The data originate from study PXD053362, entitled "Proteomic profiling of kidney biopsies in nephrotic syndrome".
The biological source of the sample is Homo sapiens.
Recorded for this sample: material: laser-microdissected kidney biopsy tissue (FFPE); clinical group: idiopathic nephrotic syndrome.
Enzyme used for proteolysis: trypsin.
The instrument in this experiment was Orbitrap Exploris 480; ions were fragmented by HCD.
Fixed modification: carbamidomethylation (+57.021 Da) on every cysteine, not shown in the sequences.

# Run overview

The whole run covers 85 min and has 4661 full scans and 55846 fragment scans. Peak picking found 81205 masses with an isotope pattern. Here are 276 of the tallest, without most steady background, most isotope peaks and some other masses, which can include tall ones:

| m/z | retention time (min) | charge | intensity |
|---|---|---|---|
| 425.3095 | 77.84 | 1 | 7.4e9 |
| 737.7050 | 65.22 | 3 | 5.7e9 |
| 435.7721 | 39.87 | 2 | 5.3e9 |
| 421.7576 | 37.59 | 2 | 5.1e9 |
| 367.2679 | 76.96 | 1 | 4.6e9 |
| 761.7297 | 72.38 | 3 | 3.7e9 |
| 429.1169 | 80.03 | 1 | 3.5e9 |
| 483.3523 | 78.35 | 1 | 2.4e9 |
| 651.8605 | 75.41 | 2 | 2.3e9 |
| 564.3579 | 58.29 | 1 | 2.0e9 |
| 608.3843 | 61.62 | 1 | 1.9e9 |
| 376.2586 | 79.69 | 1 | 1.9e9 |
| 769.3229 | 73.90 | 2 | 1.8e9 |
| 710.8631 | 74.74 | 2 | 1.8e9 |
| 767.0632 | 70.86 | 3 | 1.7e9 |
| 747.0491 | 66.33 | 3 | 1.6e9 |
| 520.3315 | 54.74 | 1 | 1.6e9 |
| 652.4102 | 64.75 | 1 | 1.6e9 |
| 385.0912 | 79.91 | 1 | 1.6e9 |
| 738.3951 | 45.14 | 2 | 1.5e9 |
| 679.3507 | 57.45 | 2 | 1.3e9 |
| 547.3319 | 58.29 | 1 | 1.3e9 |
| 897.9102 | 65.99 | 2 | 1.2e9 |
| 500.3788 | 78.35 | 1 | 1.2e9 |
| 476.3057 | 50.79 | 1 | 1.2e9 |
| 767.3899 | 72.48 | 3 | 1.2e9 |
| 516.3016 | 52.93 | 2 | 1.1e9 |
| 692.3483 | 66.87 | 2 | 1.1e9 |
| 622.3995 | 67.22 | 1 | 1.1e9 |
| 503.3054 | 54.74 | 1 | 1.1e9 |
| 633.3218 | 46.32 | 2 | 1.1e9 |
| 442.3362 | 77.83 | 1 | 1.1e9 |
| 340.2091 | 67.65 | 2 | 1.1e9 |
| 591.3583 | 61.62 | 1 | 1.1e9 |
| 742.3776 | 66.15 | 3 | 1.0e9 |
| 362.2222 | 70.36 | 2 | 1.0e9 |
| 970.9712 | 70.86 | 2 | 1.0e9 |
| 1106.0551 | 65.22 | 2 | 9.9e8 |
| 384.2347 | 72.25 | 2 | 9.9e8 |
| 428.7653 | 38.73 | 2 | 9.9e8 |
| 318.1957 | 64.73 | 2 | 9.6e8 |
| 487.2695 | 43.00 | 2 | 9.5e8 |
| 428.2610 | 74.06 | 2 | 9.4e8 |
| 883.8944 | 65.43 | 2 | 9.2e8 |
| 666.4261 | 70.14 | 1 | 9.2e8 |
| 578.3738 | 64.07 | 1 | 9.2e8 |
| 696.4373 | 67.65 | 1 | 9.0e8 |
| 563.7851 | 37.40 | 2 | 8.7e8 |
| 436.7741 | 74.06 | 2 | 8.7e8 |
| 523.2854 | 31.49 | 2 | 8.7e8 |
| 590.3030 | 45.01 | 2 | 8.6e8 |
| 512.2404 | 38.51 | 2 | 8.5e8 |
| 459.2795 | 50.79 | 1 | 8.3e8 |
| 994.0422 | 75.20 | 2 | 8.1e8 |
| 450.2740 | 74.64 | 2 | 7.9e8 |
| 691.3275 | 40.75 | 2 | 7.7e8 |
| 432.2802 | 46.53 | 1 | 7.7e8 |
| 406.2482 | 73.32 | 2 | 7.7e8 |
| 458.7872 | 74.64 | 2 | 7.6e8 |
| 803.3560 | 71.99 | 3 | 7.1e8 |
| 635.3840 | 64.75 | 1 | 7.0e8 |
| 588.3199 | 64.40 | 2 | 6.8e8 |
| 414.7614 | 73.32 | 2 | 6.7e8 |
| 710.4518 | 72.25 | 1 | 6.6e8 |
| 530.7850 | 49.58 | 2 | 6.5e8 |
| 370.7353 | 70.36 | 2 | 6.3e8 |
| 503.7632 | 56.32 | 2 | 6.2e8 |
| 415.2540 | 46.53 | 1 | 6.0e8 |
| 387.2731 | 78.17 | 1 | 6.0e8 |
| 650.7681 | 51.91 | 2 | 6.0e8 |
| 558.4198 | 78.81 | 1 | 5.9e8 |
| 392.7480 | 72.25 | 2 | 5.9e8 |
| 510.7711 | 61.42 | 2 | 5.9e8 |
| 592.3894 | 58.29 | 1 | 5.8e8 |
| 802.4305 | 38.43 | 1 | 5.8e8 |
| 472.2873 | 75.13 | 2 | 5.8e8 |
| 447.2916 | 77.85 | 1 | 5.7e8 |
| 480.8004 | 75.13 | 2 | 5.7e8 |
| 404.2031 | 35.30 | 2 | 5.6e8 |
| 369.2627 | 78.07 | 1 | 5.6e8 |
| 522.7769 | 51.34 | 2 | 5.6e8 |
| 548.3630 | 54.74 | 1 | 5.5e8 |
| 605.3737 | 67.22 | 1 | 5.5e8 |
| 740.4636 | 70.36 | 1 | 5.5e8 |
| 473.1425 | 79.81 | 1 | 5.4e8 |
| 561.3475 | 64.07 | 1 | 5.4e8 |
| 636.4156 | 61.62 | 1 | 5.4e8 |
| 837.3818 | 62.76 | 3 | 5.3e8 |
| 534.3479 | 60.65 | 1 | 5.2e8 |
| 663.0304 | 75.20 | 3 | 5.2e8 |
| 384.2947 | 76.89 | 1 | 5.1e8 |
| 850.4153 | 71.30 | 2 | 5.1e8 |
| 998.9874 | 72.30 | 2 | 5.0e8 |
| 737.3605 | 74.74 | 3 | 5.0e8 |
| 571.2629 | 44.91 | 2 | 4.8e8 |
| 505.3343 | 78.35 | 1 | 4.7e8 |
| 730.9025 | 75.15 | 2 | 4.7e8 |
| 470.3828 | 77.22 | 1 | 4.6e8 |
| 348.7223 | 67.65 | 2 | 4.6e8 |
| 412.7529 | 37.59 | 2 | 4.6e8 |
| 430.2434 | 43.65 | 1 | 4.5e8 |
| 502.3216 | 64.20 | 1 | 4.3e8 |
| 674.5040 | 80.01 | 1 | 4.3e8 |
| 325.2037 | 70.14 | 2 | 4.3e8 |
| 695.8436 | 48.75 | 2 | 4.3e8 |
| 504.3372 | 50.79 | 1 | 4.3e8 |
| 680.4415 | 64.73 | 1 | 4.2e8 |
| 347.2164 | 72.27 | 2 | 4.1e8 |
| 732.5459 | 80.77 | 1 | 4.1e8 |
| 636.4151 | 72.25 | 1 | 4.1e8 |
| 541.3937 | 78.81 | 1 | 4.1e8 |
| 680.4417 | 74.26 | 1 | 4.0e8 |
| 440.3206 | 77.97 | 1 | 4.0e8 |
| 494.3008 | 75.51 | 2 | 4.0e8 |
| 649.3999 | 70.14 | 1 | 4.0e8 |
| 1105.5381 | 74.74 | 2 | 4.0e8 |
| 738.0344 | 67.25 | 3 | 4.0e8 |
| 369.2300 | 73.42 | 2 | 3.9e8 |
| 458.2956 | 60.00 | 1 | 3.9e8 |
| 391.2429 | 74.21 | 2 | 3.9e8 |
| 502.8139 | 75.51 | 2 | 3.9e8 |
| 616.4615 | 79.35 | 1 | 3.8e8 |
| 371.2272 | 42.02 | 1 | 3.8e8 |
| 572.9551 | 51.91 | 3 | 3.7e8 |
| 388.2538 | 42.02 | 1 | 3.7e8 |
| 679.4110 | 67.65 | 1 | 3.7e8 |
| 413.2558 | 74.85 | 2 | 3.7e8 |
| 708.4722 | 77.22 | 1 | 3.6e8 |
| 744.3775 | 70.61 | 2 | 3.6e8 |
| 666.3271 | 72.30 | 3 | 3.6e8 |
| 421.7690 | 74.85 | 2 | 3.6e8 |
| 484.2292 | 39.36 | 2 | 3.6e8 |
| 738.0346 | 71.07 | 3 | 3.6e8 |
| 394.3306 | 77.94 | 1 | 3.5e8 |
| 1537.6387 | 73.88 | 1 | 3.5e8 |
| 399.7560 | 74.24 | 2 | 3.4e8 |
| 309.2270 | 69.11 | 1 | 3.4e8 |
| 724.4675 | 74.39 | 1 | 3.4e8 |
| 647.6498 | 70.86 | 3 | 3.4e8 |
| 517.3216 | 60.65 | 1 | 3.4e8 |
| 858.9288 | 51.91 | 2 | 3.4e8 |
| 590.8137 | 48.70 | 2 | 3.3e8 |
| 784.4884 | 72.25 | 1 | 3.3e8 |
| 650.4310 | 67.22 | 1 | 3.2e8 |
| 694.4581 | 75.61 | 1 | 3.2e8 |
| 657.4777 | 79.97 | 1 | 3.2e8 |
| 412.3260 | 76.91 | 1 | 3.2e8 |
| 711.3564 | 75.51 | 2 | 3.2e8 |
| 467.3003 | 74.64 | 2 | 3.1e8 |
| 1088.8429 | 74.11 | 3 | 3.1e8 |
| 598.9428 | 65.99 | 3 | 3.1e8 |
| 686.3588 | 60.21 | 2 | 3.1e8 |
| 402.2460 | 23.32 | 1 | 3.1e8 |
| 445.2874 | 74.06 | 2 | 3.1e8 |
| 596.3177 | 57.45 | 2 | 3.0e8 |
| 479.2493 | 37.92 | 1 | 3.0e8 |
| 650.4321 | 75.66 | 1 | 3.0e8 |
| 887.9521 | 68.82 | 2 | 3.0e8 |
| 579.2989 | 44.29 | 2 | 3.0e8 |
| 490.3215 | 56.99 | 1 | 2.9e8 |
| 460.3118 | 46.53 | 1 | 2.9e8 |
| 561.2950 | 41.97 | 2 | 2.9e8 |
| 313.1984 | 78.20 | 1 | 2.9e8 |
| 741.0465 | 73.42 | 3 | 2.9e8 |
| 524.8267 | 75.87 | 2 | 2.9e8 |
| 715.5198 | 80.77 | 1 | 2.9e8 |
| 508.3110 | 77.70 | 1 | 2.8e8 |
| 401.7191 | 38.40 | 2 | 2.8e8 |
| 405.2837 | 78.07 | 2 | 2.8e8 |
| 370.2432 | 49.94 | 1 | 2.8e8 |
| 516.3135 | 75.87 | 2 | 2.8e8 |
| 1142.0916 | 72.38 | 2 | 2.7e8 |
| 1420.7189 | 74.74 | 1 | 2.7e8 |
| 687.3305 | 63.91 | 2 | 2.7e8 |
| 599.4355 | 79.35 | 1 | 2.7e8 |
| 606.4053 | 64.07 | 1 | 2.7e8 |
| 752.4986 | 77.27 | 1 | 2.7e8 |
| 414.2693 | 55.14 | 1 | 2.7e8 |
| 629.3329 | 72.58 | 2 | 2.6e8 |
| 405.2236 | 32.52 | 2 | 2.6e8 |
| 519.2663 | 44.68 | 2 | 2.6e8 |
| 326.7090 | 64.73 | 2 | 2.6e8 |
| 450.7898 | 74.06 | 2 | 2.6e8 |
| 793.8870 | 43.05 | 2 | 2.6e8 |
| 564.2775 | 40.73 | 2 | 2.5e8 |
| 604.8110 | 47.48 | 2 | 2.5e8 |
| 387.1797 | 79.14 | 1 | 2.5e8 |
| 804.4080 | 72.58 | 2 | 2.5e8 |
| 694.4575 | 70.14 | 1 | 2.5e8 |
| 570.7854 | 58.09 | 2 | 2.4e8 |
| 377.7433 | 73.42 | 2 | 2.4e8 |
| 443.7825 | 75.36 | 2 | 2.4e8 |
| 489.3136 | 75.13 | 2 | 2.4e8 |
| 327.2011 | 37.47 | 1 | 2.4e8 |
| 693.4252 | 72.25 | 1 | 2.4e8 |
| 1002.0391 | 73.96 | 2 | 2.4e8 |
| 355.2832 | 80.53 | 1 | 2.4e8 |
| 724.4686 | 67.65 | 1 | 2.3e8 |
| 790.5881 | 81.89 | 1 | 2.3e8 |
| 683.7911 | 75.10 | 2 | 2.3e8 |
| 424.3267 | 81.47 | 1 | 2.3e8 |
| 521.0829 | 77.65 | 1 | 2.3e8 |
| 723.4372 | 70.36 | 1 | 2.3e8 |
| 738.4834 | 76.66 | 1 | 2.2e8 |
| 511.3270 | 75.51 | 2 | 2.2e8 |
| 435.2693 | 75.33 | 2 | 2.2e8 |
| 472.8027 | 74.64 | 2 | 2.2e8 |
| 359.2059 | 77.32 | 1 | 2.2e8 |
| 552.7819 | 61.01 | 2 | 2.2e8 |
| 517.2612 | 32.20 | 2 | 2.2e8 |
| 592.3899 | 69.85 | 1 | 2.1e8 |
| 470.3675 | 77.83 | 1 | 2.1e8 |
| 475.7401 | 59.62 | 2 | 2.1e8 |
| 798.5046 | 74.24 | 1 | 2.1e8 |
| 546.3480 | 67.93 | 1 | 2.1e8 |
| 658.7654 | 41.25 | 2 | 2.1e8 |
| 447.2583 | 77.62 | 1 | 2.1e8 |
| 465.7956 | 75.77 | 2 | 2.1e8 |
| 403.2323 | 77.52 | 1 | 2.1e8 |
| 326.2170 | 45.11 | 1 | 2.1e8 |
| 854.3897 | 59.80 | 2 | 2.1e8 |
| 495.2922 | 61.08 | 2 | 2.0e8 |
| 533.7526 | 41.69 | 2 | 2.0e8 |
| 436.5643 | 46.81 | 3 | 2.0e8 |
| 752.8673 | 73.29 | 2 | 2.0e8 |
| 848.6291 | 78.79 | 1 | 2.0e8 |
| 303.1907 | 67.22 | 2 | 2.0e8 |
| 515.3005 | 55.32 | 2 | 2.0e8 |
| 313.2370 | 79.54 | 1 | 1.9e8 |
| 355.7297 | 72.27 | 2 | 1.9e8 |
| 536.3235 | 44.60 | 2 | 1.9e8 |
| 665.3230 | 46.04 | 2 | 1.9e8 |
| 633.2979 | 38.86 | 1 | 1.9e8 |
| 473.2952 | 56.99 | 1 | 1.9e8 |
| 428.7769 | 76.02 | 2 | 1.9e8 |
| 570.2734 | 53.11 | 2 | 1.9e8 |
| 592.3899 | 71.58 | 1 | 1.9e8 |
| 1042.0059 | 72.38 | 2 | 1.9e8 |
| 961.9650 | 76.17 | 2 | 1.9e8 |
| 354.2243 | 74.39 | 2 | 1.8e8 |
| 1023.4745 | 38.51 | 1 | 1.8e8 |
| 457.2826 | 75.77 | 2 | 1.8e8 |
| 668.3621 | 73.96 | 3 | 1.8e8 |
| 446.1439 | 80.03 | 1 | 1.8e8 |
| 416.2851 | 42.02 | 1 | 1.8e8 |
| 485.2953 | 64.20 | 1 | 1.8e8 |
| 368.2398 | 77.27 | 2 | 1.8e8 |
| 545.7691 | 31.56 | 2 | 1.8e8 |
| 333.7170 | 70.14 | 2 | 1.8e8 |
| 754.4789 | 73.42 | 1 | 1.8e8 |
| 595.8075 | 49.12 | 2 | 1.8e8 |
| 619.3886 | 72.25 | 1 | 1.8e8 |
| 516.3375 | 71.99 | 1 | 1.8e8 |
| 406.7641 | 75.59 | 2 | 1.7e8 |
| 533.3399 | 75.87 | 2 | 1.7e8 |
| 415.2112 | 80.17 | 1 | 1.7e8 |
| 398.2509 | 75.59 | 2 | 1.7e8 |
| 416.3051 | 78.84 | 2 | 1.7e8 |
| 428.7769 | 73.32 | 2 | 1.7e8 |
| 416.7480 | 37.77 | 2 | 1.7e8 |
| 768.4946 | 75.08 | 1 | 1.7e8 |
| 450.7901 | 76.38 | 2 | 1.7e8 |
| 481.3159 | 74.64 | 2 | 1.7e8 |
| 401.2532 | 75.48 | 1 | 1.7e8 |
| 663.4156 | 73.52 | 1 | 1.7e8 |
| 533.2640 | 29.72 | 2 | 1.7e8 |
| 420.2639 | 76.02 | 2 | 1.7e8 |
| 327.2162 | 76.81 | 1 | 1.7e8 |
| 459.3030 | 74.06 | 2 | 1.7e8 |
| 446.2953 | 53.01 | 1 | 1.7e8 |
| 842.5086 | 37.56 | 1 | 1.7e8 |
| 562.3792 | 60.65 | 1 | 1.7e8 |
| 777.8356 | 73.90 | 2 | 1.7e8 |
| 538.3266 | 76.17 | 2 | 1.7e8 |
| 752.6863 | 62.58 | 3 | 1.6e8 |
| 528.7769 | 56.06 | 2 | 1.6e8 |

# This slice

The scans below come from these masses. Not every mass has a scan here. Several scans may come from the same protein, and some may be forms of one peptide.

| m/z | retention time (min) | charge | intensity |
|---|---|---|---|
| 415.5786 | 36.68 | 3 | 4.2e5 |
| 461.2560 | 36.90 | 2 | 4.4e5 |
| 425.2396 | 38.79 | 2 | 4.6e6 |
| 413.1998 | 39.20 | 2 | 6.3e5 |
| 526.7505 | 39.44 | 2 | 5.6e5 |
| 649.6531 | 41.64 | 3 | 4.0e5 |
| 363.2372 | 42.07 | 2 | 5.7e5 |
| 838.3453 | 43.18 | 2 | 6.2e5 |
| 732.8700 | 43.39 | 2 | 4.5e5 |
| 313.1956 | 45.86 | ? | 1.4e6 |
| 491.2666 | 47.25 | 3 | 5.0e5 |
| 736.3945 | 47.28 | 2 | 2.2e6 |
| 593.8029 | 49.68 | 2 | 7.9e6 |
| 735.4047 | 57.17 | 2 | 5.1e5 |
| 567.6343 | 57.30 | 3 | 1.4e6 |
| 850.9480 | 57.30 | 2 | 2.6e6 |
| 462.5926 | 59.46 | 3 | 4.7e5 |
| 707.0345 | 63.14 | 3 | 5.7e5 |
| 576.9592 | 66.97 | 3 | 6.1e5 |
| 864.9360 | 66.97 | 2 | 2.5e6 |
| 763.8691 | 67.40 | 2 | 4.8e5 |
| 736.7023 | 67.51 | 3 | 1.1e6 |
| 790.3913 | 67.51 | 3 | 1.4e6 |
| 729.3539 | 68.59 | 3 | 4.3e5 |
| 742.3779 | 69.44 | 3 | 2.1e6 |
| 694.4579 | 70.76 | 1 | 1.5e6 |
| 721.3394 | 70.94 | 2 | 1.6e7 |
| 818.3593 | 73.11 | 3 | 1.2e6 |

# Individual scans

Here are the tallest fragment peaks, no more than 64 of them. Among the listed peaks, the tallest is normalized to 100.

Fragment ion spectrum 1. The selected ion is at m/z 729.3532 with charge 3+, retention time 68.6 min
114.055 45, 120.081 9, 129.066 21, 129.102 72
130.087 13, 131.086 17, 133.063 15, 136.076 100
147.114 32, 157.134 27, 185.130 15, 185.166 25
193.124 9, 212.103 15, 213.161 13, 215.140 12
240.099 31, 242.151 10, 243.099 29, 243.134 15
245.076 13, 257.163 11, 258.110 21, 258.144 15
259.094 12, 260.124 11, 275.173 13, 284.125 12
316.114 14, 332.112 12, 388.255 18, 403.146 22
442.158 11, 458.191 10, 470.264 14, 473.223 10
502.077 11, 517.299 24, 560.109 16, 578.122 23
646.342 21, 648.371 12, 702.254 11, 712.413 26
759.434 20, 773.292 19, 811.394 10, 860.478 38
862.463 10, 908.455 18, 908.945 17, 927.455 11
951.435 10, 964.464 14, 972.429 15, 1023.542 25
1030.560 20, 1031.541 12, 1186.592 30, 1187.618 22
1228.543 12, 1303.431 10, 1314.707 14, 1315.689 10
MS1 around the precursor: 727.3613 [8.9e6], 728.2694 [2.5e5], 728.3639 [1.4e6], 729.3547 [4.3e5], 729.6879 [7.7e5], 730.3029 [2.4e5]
Peak assignments:
ion	m/z
b1	114.06
y1-H2O	129.10
y1-NH3	130.09
immonium Y	136.08
y1	147.11
internal TL	215.14
internal EQ-H2O	240.10
internal IQ	242.15
b2	243.10
internal LE	243.13
internal DE	245.08
y2-H2O	257.16
internal EQ	258.11
y2-NH3	258.14
internal EE	259.09
y2	275.17
internal DEA	316.11
internal SDE	332.11
y3	388.26
internal SDEA	403.15
b4	458.19
internal TLEE	473.22
y4	517.30
y5	646.34
b6	702.25
y6	759.43
b7	773.29
y7	860.48
y15²⁺	908.46
y8	1023.54
y9	1186.59
y10	1314.71
Peptide matches:
1. (+42.01)-AEQSDEAVKYYTLEEIQK - 99%

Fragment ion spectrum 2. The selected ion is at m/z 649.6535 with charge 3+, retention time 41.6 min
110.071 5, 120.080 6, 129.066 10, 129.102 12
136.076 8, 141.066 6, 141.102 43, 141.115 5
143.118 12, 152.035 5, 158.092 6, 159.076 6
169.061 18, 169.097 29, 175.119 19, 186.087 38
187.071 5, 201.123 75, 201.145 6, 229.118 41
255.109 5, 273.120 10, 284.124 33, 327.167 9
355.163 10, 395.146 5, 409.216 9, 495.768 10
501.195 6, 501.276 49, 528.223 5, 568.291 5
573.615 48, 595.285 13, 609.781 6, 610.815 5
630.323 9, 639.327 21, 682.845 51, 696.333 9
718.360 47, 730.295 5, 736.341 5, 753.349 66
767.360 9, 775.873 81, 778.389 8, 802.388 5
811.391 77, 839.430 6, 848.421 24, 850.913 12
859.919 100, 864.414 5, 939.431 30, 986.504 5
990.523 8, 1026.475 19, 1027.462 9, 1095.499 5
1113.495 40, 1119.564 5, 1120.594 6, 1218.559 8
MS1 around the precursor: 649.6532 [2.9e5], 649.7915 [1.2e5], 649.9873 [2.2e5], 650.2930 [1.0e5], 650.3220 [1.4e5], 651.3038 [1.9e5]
Peak assignments:
ion	m/z
immonium F	120.08
internal AS-H2O	141.07
internal PA-CO	141.10
y1-NH3	158.09
internal AS	159.08
internal PA	169.10
y1	175.12
internal AD	187.07
a2	201.12
b2	229.12
internal PAD	284.12
internal PATG	327.17
internal PADA	355.16
y9²⁺	495.77
y5	501.28
y17³⁺	573.62
y11²⁺	610.82
y6	630.32
y12²⁺	639.33
y13²⁺	682.85
y14²⁺	718.36
y15-NH3²⁺	767.36
y15²⁺	775.87
y16-H2O²⁺	802.39
y16²⁺	811.39
y8	848.42
y17-H2O²⁺	850.91
y17²⁺	859.92
y9	990.52
y10	1119.56
Peptide matches:
1. VEPADASGTEK(+14.02)AFEPATGR - 85%

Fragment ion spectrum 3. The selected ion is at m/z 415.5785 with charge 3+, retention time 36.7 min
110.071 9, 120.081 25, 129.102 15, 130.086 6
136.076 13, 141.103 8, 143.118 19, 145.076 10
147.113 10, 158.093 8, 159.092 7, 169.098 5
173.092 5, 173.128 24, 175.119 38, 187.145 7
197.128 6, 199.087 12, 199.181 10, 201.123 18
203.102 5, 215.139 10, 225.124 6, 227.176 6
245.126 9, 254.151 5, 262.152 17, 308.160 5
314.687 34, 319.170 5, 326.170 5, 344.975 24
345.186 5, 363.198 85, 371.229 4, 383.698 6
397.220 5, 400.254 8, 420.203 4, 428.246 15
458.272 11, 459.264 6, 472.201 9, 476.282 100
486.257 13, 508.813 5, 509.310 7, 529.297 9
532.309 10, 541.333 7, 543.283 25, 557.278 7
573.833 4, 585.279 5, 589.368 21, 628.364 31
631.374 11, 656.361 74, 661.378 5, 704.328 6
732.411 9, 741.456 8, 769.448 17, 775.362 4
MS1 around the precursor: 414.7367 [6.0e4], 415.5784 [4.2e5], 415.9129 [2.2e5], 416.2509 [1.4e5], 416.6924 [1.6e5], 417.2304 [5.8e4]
Peak assignments:
ion	m/z
y1-NH3	158.09
y1	175.12
internal LT-CO	187.15
internal LT-H2O	197.13
internal LI-CO	199.18
a2	201.12
internal LT	215.14
internal LI	227.18
y2-NH3	245.13
y2	262.15
y3-H2O	345.19
y3	363.20
b3	371.23
y4-H2O	458.27
y4-NH3	459.26
y4	476.28
b4	486.26
y9²⁺	508.81
b5	543.28
y5	589.37
a6	628.36
b6	656.36
y7-H2O	741.46
b7	769.45
Peptide matches:
1. VEK(+14.02)DGLILTSR - 70%
2. VEKD(+14.02)GLILTSR - 10%
3. VE(+14.02)KDGLILTSR - 5%
The fragments leave the site open.

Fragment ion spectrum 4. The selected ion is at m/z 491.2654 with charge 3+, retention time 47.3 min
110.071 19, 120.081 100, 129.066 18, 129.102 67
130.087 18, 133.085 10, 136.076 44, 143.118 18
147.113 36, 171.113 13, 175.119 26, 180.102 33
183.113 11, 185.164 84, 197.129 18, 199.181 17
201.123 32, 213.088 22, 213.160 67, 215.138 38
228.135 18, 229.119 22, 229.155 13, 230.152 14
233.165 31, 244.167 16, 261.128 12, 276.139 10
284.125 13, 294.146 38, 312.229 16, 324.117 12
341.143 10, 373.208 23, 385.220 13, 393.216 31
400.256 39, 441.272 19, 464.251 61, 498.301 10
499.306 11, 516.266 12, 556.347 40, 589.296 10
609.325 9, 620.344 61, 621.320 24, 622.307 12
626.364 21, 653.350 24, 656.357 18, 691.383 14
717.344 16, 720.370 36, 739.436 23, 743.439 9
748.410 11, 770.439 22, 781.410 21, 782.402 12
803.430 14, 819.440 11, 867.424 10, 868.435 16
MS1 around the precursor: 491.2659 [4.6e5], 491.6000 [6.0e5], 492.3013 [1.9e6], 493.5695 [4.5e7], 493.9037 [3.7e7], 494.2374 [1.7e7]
Peak assignments:
ion	m/z
y1-H2O	129.10
y1-NH3	130.09
y1	147.11
a2	185.16
b2	213.16
internal AGV	228.14
y2-CH4SO	230.15
y2-H2O	276.14
internal PDA	284.13
y2	294.15
b3	312.23
internal PDAG	341.14
y3	393.22
y4-CH4SO	400.26
b4	441.27
y4	464.25
y11²⁺	516.27
y6-CH4SO	556.35
y6	620.34
y13-H2O²⁺	621.32
b6	653.35
y7	691.38
y8	748.41
b8	781.41
y9	819.44
Peptide matches:
1. VLVEPDAGAGVAVM(+15.99)K - 99%

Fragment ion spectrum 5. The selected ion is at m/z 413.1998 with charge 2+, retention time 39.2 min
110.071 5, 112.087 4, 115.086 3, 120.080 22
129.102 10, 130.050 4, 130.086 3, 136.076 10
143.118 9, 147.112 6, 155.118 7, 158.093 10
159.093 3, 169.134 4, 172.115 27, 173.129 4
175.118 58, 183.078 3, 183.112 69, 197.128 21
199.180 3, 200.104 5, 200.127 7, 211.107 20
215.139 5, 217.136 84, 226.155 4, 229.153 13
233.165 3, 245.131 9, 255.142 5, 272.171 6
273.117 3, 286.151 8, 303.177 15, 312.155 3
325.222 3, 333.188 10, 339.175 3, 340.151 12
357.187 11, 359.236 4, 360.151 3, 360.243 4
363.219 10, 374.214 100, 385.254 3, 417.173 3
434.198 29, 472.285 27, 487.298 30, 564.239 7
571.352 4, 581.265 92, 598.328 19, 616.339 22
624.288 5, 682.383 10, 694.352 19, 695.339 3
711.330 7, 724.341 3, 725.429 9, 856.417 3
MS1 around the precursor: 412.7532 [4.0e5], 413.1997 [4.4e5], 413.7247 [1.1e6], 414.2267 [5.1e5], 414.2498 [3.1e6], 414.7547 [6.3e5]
Peak assignments:
ion	m/z
immonium R-NH3	112.09
immonium F	120.08
y1-NH3	158.09
y1	175.12
a2	217.14
b2	245.13
y2-NH3	273.12
y3-NH3	360.15
y4-NH3	417.17
y4	434.20
y5-NH3	564.24
y5	581.27
y6	694.35
Peptide matches:
1. MLFGSDR - 95%

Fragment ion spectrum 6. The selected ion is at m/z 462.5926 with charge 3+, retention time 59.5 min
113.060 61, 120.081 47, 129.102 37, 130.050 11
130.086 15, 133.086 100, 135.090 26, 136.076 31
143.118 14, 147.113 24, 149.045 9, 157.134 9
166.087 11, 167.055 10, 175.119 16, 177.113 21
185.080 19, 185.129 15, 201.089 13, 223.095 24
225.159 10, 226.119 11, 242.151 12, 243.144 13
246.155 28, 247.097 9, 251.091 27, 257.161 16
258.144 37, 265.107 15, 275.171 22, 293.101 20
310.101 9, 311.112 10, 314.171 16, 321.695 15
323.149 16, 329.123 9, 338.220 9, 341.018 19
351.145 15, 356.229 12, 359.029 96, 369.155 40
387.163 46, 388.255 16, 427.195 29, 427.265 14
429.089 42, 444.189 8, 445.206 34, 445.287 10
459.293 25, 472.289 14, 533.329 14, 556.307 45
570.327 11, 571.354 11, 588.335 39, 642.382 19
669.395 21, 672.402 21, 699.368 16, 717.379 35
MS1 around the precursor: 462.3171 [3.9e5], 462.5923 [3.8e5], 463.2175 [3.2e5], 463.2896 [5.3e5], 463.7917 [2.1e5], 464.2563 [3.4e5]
Peak assignments:
ion	m/z
y1-H2O	129.10
y1-NH3	130.09
y1	147.11
b2-NH3	226.12
b2	243.14
y2-H2O	257.16
y2-NH3	258.14
y2	275.17
internal LAE	314.17
b3-H2O	338.22
b3	356.23
y3	388.26
b4	427.27
y4	459.29
b5	556.31
y5-H2O	570.33
y5	588.34
b6	669.40
y6-H2O	699.37
y6	717.38
Peptide matches:
1. NKLAELEEALQK - 99%

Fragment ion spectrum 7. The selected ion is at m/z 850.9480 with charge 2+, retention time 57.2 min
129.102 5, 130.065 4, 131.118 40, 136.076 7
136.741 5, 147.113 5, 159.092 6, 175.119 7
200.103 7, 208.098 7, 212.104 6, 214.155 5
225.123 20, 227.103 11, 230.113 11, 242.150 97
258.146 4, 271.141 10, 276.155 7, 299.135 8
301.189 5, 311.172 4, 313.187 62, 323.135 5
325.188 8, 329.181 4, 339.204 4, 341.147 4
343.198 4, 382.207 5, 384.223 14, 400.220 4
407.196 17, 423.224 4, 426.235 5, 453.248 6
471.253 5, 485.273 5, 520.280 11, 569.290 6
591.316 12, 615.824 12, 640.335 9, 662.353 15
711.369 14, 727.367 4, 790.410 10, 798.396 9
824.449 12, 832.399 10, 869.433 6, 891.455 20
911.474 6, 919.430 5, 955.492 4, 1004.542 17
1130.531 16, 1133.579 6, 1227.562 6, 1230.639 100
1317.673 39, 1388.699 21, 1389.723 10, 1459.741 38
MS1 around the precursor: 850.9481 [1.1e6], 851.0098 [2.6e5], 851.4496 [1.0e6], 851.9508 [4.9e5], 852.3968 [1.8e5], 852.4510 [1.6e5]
Peak assignments:
ion	m/z
y1-H2O	129.10
y1	147.11
internal QA	200.10
internal TQ-H2O	212.10
a2	214.16
b2-NH3	225.12
internal PE	227.10
internal TQ	230.11
b2	242.15
y2-H2O	258.15
internal QAA	271.14
y2	276.16
b3	313.19
internal LTQ-H2O	325.19
internal LTQ	343.20
b4	384.22
y3	407.20
b5-H2O	453.25
b5	471.25
y4	520.28
internal PELTQ	569.29
y5	591.32
y11²⁺	615.82
y6	662.35
y7	790.41
y8	891.46
b9	911.47
y9	1004.54
y10	1133.58
y11	1230.64
y12	1317.67
y13	1388.70
y14	1459.74
Peptide matches:
1. LQAASPELTQAAIMEK - 99%

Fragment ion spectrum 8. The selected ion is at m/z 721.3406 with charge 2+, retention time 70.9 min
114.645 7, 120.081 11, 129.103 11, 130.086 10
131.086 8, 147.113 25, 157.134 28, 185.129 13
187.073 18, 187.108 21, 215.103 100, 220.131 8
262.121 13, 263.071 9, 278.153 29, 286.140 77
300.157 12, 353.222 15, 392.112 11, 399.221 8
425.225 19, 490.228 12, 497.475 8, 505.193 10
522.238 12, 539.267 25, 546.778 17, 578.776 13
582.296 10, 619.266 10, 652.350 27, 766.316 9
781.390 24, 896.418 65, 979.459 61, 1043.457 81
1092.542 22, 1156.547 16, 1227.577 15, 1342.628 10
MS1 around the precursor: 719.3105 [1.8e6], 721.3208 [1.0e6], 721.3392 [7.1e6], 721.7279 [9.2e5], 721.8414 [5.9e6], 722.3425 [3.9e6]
Peak assignments:
ion	m/z
immonium F	120.08
y1-H2O	129.10
y1-NH3	130.09
y1	147.11
internal AL-CO	157.13
internal AL	185.13
internal DA	187.07
a2	187.11
b2	215.10
internal NF	262.12
internal M(+15.99)D	263.07
y2	278.15
b3	286.14
internal DAL	300.16
internal M(+15.99)DE	392.11
b4	399.22
y3	425.23
y8²⁺	522.24
y4	539.27
y9-CH4SO²⁺	546.78
y9²⁺	578.78
y5	652.35
y6	781.39
y7	896.42
y8-CH4SO	979.46
y8	1043.46
y9-CH4SO	1092.54
y9	1156.55
y10	1227.58
y11	1342.63
Peptide matches:
1. VDALM(+15.99)DEINFMK - 99%

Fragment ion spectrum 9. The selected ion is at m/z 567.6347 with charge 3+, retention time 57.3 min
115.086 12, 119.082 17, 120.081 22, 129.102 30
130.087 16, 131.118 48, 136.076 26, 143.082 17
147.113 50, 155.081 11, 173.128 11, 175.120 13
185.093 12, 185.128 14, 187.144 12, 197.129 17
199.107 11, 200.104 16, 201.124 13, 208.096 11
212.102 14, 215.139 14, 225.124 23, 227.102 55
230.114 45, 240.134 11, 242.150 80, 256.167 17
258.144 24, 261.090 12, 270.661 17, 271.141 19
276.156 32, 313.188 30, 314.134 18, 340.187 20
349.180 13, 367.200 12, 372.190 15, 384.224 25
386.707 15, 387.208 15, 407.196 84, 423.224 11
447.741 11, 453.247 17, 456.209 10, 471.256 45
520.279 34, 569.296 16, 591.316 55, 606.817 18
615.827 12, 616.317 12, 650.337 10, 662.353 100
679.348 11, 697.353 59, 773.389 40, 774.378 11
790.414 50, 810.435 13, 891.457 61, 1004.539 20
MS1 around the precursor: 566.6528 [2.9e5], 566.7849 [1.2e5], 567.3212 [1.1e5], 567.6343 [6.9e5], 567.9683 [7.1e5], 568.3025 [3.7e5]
Same neutral mass as scan 7, at another charge and at about the same time. The peaks in common include that scan's y3, y4, y5, y6, y7, y8, y9 and y11²⁺.
Peak assignments:
ion	m/z
internal AA-CO	115.09
y1-H2O	129.10
y1-NH3	130.09
internal AA	143.08
y1	147.11
internal SP	185.09
internal AI	185.13
internal LT-CO	187.14
internal LT-H2O	197.13
internal PE-CO	199.11
internal QA	200.10
internal TQ-H2O	212.10
internal LT	215.14
b2-NH3	225.12
internal PE	227.10
internal TQ	230.11
b2	242.15
internal AAI	256.17
y2-H2O	258.14
internal ME	261.09
internal QAA	271.14
y2	276.16
b3	313.19
internal SPE	314.13
internal PEL	340.19
b4-NH3	367.20
internal TQAA	372.19
b4	384.22
y7-H2O²⁺	386.71
internal AAIM	387.21
y3	407.20
b5-H2O	453.25
b5	471.26
y4	520.28
internal PELTQ	569.30
y5	591.32
y11-H2O²⁺	606.82
y11²⁺	615.83
y12-H2O²⁺	650.34
y6	662.35
b7	697.35
y7-NH3	773.39
y7	790.41
b8	810.44
y8	891.46
y9	1004.54
Peptide matches:
1. LQAASPELTQAAIMEK - 99%

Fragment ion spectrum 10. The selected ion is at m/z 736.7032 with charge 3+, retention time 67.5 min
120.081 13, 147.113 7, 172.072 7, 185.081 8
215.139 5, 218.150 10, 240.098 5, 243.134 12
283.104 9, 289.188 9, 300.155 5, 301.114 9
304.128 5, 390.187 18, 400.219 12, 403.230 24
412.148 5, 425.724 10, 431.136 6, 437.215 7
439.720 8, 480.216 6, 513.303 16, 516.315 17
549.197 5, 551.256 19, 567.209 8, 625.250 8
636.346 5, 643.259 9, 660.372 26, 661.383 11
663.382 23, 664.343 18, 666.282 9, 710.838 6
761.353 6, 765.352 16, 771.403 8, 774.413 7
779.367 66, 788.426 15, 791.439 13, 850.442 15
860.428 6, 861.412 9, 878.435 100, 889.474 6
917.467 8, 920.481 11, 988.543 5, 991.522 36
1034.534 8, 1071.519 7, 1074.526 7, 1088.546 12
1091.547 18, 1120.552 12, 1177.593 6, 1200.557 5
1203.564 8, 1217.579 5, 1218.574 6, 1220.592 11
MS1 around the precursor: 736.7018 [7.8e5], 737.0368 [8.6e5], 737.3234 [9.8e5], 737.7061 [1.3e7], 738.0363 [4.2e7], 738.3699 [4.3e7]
Peak assignments: nothing assigned
Peptide matches: unknown

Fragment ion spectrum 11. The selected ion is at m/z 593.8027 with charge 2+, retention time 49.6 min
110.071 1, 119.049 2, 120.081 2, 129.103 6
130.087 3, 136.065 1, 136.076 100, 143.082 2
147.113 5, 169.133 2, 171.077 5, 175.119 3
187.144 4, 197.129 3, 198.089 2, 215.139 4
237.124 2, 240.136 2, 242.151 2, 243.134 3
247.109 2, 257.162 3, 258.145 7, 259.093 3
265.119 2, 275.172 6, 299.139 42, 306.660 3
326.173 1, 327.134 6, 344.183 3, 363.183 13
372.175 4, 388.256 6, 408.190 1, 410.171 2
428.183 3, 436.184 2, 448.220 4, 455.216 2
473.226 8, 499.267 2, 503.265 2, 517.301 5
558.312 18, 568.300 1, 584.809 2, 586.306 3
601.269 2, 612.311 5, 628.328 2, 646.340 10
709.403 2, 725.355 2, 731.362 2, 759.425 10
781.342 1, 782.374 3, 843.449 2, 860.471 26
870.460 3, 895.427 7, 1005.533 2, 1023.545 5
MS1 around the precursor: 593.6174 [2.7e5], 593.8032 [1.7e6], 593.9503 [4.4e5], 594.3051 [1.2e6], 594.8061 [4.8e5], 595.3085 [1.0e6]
Relative to scan 1, the neutral mass is about 999.45 Da lighter. Recurring here: scan 1's y1, y2, y3, y4, y5, y6, y7 and y8.
Peak assignments:
ion	m/z
y1-H2O	129.10
y1-NH3	130.09
immonium Y	136.08
y1	147.11
internal TL-CO	187.14
internal TL-H2O	197.13
internal TL	215.14
internal YT-CO	237.12
internal IQ	242.15
internal LE	243.13
internal YT-H2O	247.11
y2-H2O	257.16
y2-NH3	258.15
internal EE	259.09
internal YT	265.12
y2	275.17
a2	299.14
internal TLE-H2O	326.17
b2	327.13
internal TLE	344.18
internal LEE	372.18
y3	388.26
b3-H2O	410.17
b3	428.18
internal TLEE	473.23
y8-H2O²⁺	503.27
y4	517.30
y5-H2O	628.33
y5	646.34
y6	759.43
b6-H2O	781.34
y7-NH3	843.45
y7	860.47
y8-H2O	1005.53
y8	1023.55
Peptide matches:
1. YYTLEEIQK - 99%

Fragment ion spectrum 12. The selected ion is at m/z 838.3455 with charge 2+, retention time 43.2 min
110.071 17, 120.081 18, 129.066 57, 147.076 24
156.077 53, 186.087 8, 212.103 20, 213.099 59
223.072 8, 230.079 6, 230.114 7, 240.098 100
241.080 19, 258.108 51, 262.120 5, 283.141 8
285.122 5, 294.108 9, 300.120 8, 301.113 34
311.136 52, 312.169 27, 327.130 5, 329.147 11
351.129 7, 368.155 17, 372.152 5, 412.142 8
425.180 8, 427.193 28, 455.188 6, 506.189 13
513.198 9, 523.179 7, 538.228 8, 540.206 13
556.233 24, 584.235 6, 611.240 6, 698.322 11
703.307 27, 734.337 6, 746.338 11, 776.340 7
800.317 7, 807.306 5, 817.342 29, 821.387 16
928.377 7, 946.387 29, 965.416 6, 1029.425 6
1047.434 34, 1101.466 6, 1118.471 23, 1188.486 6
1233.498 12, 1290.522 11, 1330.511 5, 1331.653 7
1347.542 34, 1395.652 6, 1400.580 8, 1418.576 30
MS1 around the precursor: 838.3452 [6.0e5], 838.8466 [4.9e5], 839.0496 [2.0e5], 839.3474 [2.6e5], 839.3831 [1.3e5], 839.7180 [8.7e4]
Peak assignments:
ion	m/z
immonium H	110.07
immonium F	120.08
internal AG	129.07
y1	156.08
internal AGG	186.09
y2	213.10
internal GGD	230.08
a2	230.11
b2-H2O	240.10
b2-NH3	241.08
b2	258.11
internal NF	262.12
internal AGGD	301.11
b3-H2O	311.14
y3	312.17
b3	329.15
b4-H2O	368.16
b5-H2O	425.18
y4	427.19
internal NFED	506.19
y5-H2O	538.23
b6-H2O	540.21
y5	556.23
b7-H2O	611.24
y6	703.31
y7-NH3	800.32
y7	817.34
y8-H2O	928.38
y8	946.39
y9-H2O	1029.43
y9	1047.43
y10	1118.47
y11	1233.50
y12	1290.52
y13-NH3	1330.51
y13	1347.54
y14-H2O	1400.58
y14	1418.58
Peptide matches:
1. EQAGGDATENFEDVGH - 99%

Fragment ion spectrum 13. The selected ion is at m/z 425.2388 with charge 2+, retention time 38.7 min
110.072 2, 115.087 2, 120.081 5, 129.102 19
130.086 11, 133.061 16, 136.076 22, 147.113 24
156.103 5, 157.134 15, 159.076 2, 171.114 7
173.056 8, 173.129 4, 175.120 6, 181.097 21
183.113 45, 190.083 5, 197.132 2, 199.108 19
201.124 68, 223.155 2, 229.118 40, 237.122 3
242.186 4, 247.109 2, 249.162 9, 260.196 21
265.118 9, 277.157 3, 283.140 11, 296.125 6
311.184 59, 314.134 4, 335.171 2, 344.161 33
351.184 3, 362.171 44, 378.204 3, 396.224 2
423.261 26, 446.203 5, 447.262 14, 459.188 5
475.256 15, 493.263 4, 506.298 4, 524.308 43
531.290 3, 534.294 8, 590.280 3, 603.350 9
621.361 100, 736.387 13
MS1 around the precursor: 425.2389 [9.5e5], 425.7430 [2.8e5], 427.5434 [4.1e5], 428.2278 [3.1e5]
Peak assignments:
ion	m/z
y1-H2O	129.10
y1-NH3	130.09
immonium Y	136.08
y1	147.11
internal PT-CO	171.11
internal PT-H2O	181.10
internal PT	199.11
a2	201.12
b2	229.12
internal TY-CO	237.12
y2-H2O	242.19
internal TY-H2O	247.11
internal YL-CO	249.16
y2	260.20
internal TY	265.12
internal YL	277.16
internal DPT-H2O	296.13
y5²⁺	311.18
internal DPT	314.13
internal PTY-H2O	344.16
internal PTY	362.17
internal TYL	378.20
y3	423.26
internal PTYL	475.26
y4-H2O	506.30
y4	524.31
b5	590.28
y5-H2O	603.35
y5	621.36
y6	736.39
Peptide matches:
1. LDPTYLK - 99%

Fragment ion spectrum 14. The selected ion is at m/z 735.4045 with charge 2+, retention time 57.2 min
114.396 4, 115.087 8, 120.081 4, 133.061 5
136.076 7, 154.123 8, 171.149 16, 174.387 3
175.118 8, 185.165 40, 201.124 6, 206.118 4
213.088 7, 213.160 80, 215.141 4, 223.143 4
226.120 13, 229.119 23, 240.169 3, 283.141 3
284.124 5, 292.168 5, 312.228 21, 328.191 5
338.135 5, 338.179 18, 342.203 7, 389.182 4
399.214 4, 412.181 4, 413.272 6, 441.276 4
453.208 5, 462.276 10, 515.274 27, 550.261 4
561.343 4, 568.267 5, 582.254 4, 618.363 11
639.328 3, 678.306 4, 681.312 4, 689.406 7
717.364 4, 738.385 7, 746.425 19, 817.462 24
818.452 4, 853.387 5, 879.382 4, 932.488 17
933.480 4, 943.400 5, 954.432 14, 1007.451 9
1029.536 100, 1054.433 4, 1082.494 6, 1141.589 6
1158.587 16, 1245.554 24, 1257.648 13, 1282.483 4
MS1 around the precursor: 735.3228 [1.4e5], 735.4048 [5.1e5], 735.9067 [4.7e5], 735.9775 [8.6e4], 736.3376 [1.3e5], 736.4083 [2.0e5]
Peak assignments: nothing assigned
Peptide matches: unassigned

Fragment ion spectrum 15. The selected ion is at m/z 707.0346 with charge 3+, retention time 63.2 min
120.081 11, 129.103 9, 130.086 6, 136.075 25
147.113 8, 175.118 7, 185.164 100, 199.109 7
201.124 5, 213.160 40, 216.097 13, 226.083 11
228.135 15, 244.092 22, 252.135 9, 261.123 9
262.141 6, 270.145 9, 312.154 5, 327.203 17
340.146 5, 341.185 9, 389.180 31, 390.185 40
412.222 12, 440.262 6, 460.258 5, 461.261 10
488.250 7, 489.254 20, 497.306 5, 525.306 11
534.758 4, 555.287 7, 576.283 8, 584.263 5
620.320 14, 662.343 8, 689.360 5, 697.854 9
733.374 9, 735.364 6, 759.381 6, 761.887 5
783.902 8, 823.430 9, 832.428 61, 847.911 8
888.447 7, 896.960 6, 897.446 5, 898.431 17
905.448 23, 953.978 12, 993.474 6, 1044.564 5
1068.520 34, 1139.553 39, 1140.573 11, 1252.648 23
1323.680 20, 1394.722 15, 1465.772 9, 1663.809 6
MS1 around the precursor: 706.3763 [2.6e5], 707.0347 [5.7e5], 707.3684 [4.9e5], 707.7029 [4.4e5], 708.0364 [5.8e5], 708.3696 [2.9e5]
Peak assignments:
ion	m/z
y1-H2O	129.10
y1-NH3	130.09
immonium Y	136.08
y1	147.11
a2	185.16
internal PT	199.11
b2	213.16
internal NE-CO	216.10
internal NE-H2O	226.08
internal IN	228.14
internal NE	244.09
internal PTA-H2O	252.14
y2	262.14
internal PTA	270.15
b3	327.20
internal PTAA	341.19
internal PTAAA	412.22
internal PTAAAL	525.31
y9²⁺	534.76
y5	620.32
y12²⁺	662.34
y13-NH3²⁺	689.36
y13²⁺	697.85
y14²⁺	733.37
y6	735.36
y15²⁺	783.90
y16-H2O²⁺	823.43
y16²⁺	832.43
y8-NH3	888.45
y17²⁺	896.96
y8	905.45
y18²⁺	953.98
y9	1068.52
y10	1139.55
y11	1252.65
y12	1323.68
y13	1394.72
y14	1465.77
Peptide matches:
1. VINEPTAAALAYGLDK(+14.02)SEDK - 60%
2. VINEPTAAALAYGLDKSE(+14.02)DK - 25%
The fragments leave the site open.

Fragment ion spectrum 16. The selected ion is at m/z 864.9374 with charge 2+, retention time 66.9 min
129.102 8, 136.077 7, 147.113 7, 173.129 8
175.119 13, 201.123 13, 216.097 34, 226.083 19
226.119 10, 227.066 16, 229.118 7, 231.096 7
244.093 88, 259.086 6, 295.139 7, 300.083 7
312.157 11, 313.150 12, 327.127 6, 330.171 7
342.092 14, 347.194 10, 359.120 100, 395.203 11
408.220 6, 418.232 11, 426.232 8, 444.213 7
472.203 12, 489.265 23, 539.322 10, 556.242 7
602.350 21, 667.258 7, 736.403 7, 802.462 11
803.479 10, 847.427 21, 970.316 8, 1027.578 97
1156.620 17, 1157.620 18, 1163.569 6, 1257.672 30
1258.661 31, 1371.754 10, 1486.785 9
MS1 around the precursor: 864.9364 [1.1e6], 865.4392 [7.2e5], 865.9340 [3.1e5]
Peak assignments:
ion	m/z
y1-H2O	129.10
y1	147.11
internal SI-CO	173.13
internal SI	201.12
a2	216.10
b2-H2O	226.08
internal PQ	226.12
b2-NH3	227.07
internal DI	229.12
internal TE	231.10
b2	244.09
internal PQS-H2O	295.14
internal PQS	313.15
b3-NH3	342.09
y3	347.19
b3	359.12
y4	418.23
internal PQSI	426.23
b4	472.20
y5	489.27
internal PQSIL	539.32
y6	602.35
y8	802.46
y10	1027.58
y11	1156.62
y11 13C	1157.62
y12	1257.67
Peptide matches:
1. NEDITEPQSILAAAEK - 99%

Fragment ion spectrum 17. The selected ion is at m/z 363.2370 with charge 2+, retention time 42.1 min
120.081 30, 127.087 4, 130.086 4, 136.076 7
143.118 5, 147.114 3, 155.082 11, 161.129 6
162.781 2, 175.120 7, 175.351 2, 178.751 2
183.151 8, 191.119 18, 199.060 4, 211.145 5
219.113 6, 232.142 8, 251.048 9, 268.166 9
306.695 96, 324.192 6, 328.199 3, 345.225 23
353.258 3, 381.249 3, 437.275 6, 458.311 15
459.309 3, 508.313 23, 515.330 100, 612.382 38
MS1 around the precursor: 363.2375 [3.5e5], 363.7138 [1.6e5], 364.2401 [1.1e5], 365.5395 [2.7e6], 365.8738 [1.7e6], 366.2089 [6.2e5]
Peak assignments:
ion	m/z
internal PG-CO	127.09
internal PG	155.08
y1	175.12
a2	183.15
b2	211.15
y2	232.14
b3	268.17
y6²⁺	306.70
y3-NH3	328.20
y3	345.23
a4	353.26
b4	381.25
y4	458.31
y5	515.33
y6	612.38
Peptide matches:
1. LPGIIGR - 50%
2. LPGLLGR - 50%
Mass alone cannot separate the I and L versions.

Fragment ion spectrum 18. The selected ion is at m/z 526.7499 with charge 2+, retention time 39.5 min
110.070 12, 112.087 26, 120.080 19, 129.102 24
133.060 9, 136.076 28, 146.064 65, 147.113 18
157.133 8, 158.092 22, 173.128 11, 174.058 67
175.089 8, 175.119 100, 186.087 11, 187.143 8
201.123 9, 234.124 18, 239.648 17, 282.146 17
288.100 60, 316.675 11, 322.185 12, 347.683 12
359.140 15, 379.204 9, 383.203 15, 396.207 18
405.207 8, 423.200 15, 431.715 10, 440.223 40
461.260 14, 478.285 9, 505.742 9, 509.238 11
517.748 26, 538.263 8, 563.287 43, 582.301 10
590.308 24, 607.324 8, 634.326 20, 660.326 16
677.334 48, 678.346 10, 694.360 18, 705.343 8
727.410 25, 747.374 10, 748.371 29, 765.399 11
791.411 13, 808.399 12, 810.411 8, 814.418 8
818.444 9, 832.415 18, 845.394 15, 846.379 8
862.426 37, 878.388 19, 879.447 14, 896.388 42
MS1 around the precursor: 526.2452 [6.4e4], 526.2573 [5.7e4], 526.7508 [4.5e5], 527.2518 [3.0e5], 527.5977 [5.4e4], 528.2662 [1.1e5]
Peak assignments:
ion	m/z
immonium R-NH3	112.09
immonium F	120.08
a1	146.06
y1-NH3	158.09
b1	174.06
y1	175.12
internal NA	186.09
b2	288.10
y5²⁺	347.68
b3	359.14
y6²⁺	383.20
y7-NH3²⁺	431.72
y7²⁺	440.22
y3-NH3	461.26
y3	478.29
prec-H2O²⁺	517.75
y4-NH3	590.31
y4	607.32
y5-NH3	677.33
y5	694.36
y6-NH3	748.37
y6	765.40
y7-NH3	862.43
b7	878.39
y7	879.45
Peptide matches:
1. (+42.01)-MNASEFRR - 99%

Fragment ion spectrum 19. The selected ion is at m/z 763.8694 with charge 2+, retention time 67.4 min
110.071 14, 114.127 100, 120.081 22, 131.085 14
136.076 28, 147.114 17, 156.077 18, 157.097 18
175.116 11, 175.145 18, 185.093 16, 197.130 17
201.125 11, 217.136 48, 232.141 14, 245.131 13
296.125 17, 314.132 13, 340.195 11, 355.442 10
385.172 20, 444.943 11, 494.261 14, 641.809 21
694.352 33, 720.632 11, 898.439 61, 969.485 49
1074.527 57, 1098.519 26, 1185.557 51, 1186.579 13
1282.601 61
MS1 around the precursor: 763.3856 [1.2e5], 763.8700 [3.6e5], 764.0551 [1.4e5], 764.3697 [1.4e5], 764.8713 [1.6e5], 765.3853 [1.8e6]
Peak assignments:
ion	m/z
immonium F	120.08
immonium Y	136.08
internal VG	157.10
y1	175.12
internal PS	185.09
a2	217.14
y2	232.14
b2	245.13
internal PSE-H2O	296.13
internal PSE	314.13
internal PSEA	385.17
y12²⁺	641.81
y6	694.35
y8	898.44
y9	969.49
y10	1098.52
y11	1185.56
y12	1282.60
Peptide matches:
1. MLPSEAGFAEYVGR - 99%

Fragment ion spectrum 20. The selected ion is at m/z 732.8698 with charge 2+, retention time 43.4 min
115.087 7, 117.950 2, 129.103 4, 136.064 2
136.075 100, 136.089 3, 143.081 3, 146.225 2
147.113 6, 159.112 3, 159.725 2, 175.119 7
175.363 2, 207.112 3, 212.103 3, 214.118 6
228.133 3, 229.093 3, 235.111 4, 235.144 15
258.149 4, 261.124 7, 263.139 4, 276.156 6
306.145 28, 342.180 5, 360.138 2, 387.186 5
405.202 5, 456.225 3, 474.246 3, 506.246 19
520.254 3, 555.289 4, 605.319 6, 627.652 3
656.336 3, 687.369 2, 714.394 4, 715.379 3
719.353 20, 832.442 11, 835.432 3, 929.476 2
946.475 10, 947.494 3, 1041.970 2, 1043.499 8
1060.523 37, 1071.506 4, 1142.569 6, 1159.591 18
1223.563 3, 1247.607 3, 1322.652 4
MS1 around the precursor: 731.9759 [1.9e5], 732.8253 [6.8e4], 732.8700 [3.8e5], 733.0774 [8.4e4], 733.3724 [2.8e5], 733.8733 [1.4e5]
Peak assignments:
ion	m/z
a2	115.09
y1-H2O	129.10
immonium Y	136.08
b2	143.08
y1	147.11
internal VN	214.12
internal NL	228.13
internal NN	229.09
internal YV-CO	235.14
y2-H2O	258.15
internal YV	263.14
y2	276.16
b3	306.15
internal NNL	342.18
internal TEE	360.14
y3-H2O	387.19
y3	405.20
y4	506.25
y5	605.32
y6	719.35
y7	832.44
y8-NH3	929.48
y8	946.48
b10-NH3	1043.50
b10	1060.52
y10-NH3	1142.57
y10	1159.59
y11	1322.65
Peptide matches:
1. AAYVNNLNVTEEK - 99%

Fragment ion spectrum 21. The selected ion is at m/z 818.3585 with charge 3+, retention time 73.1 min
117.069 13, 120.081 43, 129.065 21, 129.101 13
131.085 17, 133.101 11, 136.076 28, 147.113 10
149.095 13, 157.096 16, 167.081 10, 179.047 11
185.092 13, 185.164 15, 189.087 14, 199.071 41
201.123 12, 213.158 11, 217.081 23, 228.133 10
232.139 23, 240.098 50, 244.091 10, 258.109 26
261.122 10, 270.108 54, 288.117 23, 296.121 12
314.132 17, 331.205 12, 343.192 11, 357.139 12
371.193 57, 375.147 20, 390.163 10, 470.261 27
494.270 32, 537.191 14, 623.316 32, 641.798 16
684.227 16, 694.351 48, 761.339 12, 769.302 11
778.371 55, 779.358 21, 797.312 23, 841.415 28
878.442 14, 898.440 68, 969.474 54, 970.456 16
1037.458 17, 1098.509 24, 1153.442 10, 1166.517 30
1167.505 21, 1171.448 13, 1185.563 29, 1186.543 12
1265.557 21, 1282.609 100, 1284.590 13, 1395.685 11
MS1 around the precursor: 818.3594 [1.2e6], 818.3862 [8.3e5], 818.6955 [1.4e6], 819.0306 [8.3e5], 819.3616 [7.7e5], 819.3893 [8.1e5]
Relative to scan 19, the neutral mass is about 926.33 Da heavier. The peaks in common include that scan's y2, y6, y8, y9, y10, y11, y12 and y12²⁺. Moved by the same mass: that scan's b2 to 1171.45 (b10 here).
Peak assignments:
ion	m/z
immonium F	120.08
internal AG	129.07
internal VG-CO	129.10
immonium Y	136.08
internal VG	157.10
internal SP-H2O	167.08
internal SP	185.09
a2	189.09
b2-H2O	199.07
b2	217.08
y2	232.14
internal EAG-H2O	240.10
internal EAG	258.11
internal PY	261.12
b3-H2O	270.11
b3	288.12
internal PSE-H2O	296.12
internal PSE	314.13
y3	331.21
b4-H2O	357.14
b4	375.15
internal PYE	390.16
y4	494.27
y5	623.32
y12²⁺	641.80
y6	694.35
internal PYEM(+15.99)M(+15.99)L	797.31
y7	841.42
y8	898.44
y9	969.47
y10	1098.51
b10-H2O	1153.44
b10	1171.45
y11	1185.56
y12-NH3	1265.56
y12	1282.61
y13	1395.69
Peptide matches:
1. DTASPYEM(+15.99)M(+15.99)LPSEAGFAEYVGR - 99%

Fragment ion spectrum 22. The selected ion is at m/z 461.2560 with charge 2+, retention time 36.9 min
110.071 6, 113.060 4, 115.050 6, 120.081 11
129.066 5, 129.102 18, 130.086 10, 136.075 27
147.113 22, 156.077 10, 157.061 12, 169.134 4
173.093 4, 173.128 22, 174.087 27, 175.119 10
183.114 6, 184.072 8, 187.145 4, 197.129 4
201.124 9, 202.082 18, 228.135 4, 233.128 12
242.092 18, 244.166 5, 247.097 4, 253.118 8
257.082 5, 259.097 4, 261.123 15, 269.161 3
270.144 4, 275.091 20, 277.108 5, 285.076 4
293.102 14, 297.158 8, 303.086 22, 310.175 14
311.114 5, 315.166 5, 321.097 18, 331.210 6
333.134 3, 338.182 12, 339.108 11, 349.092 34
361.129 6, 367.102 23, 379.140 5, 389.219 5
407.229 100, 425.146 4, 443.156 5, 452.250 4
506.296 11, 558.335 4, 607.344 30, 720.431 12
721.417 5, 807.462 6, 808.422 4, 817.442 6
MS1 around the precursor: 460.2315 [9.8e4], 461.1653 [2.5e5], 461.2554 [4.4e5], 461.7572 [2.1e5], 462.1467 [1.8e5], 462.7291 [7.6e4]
Peak assignments:
ion	m/z
y1-H2O	129.10
y1-NH3	130.09
immonium Y	136.08
y1	147.11
internal VP-CO	169.13
internal SI-CO	173.13
a2	174.09
internal SI-H2O	183.11
b2-H2O	184.07
internal VP	197.13
internal SI	201.12
b2	202.08
internal PY-CO	233.13
internal PY	261.12
b3-H2O	297.16
y2	310.18
b3	315.17
y3-H2O	389.22
y3	407.23
prec-H2O²⁺	452.25
y4	506.30
y5	607.34
y6	720.43
y7	807.46
Peptide matches:
1. NSITVPYK - 99%

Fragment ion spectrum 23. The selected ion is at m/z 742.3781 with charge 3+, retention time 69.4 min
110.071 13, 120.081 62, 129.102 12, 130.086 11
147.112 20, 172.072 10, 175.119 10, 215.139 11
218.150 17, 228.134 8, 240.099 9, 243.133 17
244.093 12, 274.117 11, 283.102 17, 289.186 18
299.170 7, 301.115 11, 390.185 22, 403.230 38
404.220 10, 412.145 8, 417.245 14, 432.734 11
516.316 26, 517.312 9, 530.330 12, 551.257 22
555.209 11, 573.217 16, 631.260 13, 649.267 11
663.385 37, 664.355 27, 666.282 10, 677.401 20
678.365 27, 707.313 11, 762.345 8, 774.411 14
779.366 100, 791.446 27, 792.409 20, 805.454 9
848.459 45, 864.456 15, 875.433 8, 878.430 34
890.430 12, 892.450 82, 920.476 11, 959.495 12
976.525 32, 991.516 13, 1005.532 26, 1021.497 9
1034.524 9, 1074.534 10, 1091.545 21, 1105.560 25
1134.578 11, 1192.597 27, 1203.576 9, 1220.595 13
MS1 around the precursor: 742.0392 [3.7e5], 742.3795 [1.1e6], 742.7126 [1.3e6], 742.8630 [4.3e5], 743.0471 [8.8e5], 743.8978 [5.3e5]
Peak assignments:
ion	m/z
immonium H	110.07
immonium F	120.08
y1-H2O	129.10
y1-NH3	130.09
y1	147.11
internal GN	172.07
internal IE-CO	215.14
y2	218.15
internal NI	228.13
internal IE	243.13
internal NE	244.09
internal EGN-H2O	283.10
y3	289.19
internal INA	299.17
internal EGN	301.12
y4	403.23
y5	516.32
b5	551.26
y6	663.39
y7-NH3	774.41
y7	791.45
a8	864.46
b8-NH3	875.43
b8	892.45
y8	920.48
b9	1005.53
y9	1034.52
y10	1091.55
b10	1134.58
y11-NH3	1203.58
y11	1220.60
Peptide matches:
1. LGEHNIEVLEGNEQFINAAK - 99%
Apparently also in the isolation window: GSFSEQGINEFLR (2+, m/z 742.36): y1 175.12, y7 848.46, y8 976.53, y9 1105.56, y10 1192.60

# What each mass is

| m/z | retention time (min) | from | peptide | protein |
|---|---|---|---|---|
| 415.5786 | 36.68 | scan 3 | VEK(+14.02)DGLILTSR (site uncertain) | PARK7 |
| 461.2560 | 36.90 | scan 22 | NSITVPYK | PURA |
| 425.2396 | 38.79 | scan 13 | LDPTYLK | DDC |
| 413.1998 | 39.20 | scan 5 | MLFGSDR | GSTK1 |
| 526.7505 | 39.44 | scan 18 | (+42.01)-MNASEFRR | DDC |
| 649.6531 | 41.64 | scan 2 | VEPADASGTEK(+14.02)AFEPATGR | ALDH9A1 |
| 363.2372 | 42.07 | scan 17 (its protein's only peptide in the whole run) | LPGIIGR (I or L uncertain) | HNMT (or a close relative) (rests on one peptide) |
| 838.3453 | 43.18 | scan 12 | EQAGGDATENFEDVGH | CYB5A |
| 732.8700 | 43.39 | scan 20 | AAYVNNLNVTEEK | SOD2 |
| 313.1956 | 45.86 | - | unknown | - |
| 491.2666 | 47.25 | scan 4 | VLVEPDAGAGVAVM(+15.99)K | ECI1 |
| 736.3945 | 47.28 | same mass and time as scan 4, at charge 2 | VLVEPDAGAGVAVM(+15.99)K | ECI1 |
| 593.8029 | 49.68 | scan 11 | YYTLEEIQK | CYB5A |
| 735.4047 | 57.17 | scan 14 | unknown | - |
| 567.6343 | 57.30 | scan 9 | LQAASPELTQAAIMEK | DDC |
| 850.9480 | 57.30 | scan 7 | LQAASPELTQAAIMEK | DDC |
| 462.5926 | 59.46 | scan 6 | NKLAELEEALQK | KRT5 (or a close relative), a contaminant |
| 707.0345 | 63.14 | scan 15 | VINEPTAAALAYGLDK(+14.02)SEDK (site uncertain) | HSPA9 |
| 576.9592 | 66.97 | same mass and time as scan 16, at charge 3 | NEDITEPQSILAAAEK | GSTK1 |
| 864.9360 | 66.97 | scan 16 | NEDITEPQSILAAAEK | GSTK1 |
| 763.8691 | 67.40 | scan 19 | MLPSEAGFAEYVGR | TST |
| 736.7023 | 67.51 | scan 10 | unknown | - |
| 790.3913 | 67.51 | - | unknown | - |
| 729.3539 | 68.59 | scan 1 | (+42.01)-AEQSDEAVKYYTLEEIQK | CYB5A |
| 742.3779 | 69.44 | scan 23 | LGEHNIEVLEGNEQFINAAK | PRSS1 (or a close relative) |
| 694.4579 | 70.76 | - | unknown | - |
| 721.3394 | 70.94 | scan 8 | VDALM(+15.99)DEINFMK | KRT5 (or a close relative), a contaminant |
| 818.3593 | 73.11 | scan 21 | DTASPYEM(+15.99)M(+15.99)LPSEAGFAEYVGR | TST |

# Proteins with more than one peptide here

- Scans 1, 11 and 12: 3 peptides of Cytochrome b5 (CYB5A, P00167). These scans cover residues 2-19 and 53-68 of its 134 residues.
- Scans 5 and 16: 2 peptides of Glutathione S-transferase kappa 1 (GSTK1, Q9Y2Q3). These scans cover residues 129-144 and 196-202 of its 226 residues.
- Scans 6 and 8: 2 peptides of Keratin, type II cytoskeletal 5 (KRT5, P13647), a common contaminant. These scans cover residues 293-304 and 430-441 of its 590 residues.
- Scans 7, 9, 13 and 18: 3 peptides of Aromatic-L-amino-acid decarboxylase (DDC, P20711). These scans cover residues 1-8, 167-182 and 328-334 of its 480 residues.
- Scans 19 and 21: 2 peptides of Thiosulfate sulfurtransferase (TST, Q16762). These scans cover residues 66-87 of its 297 residues.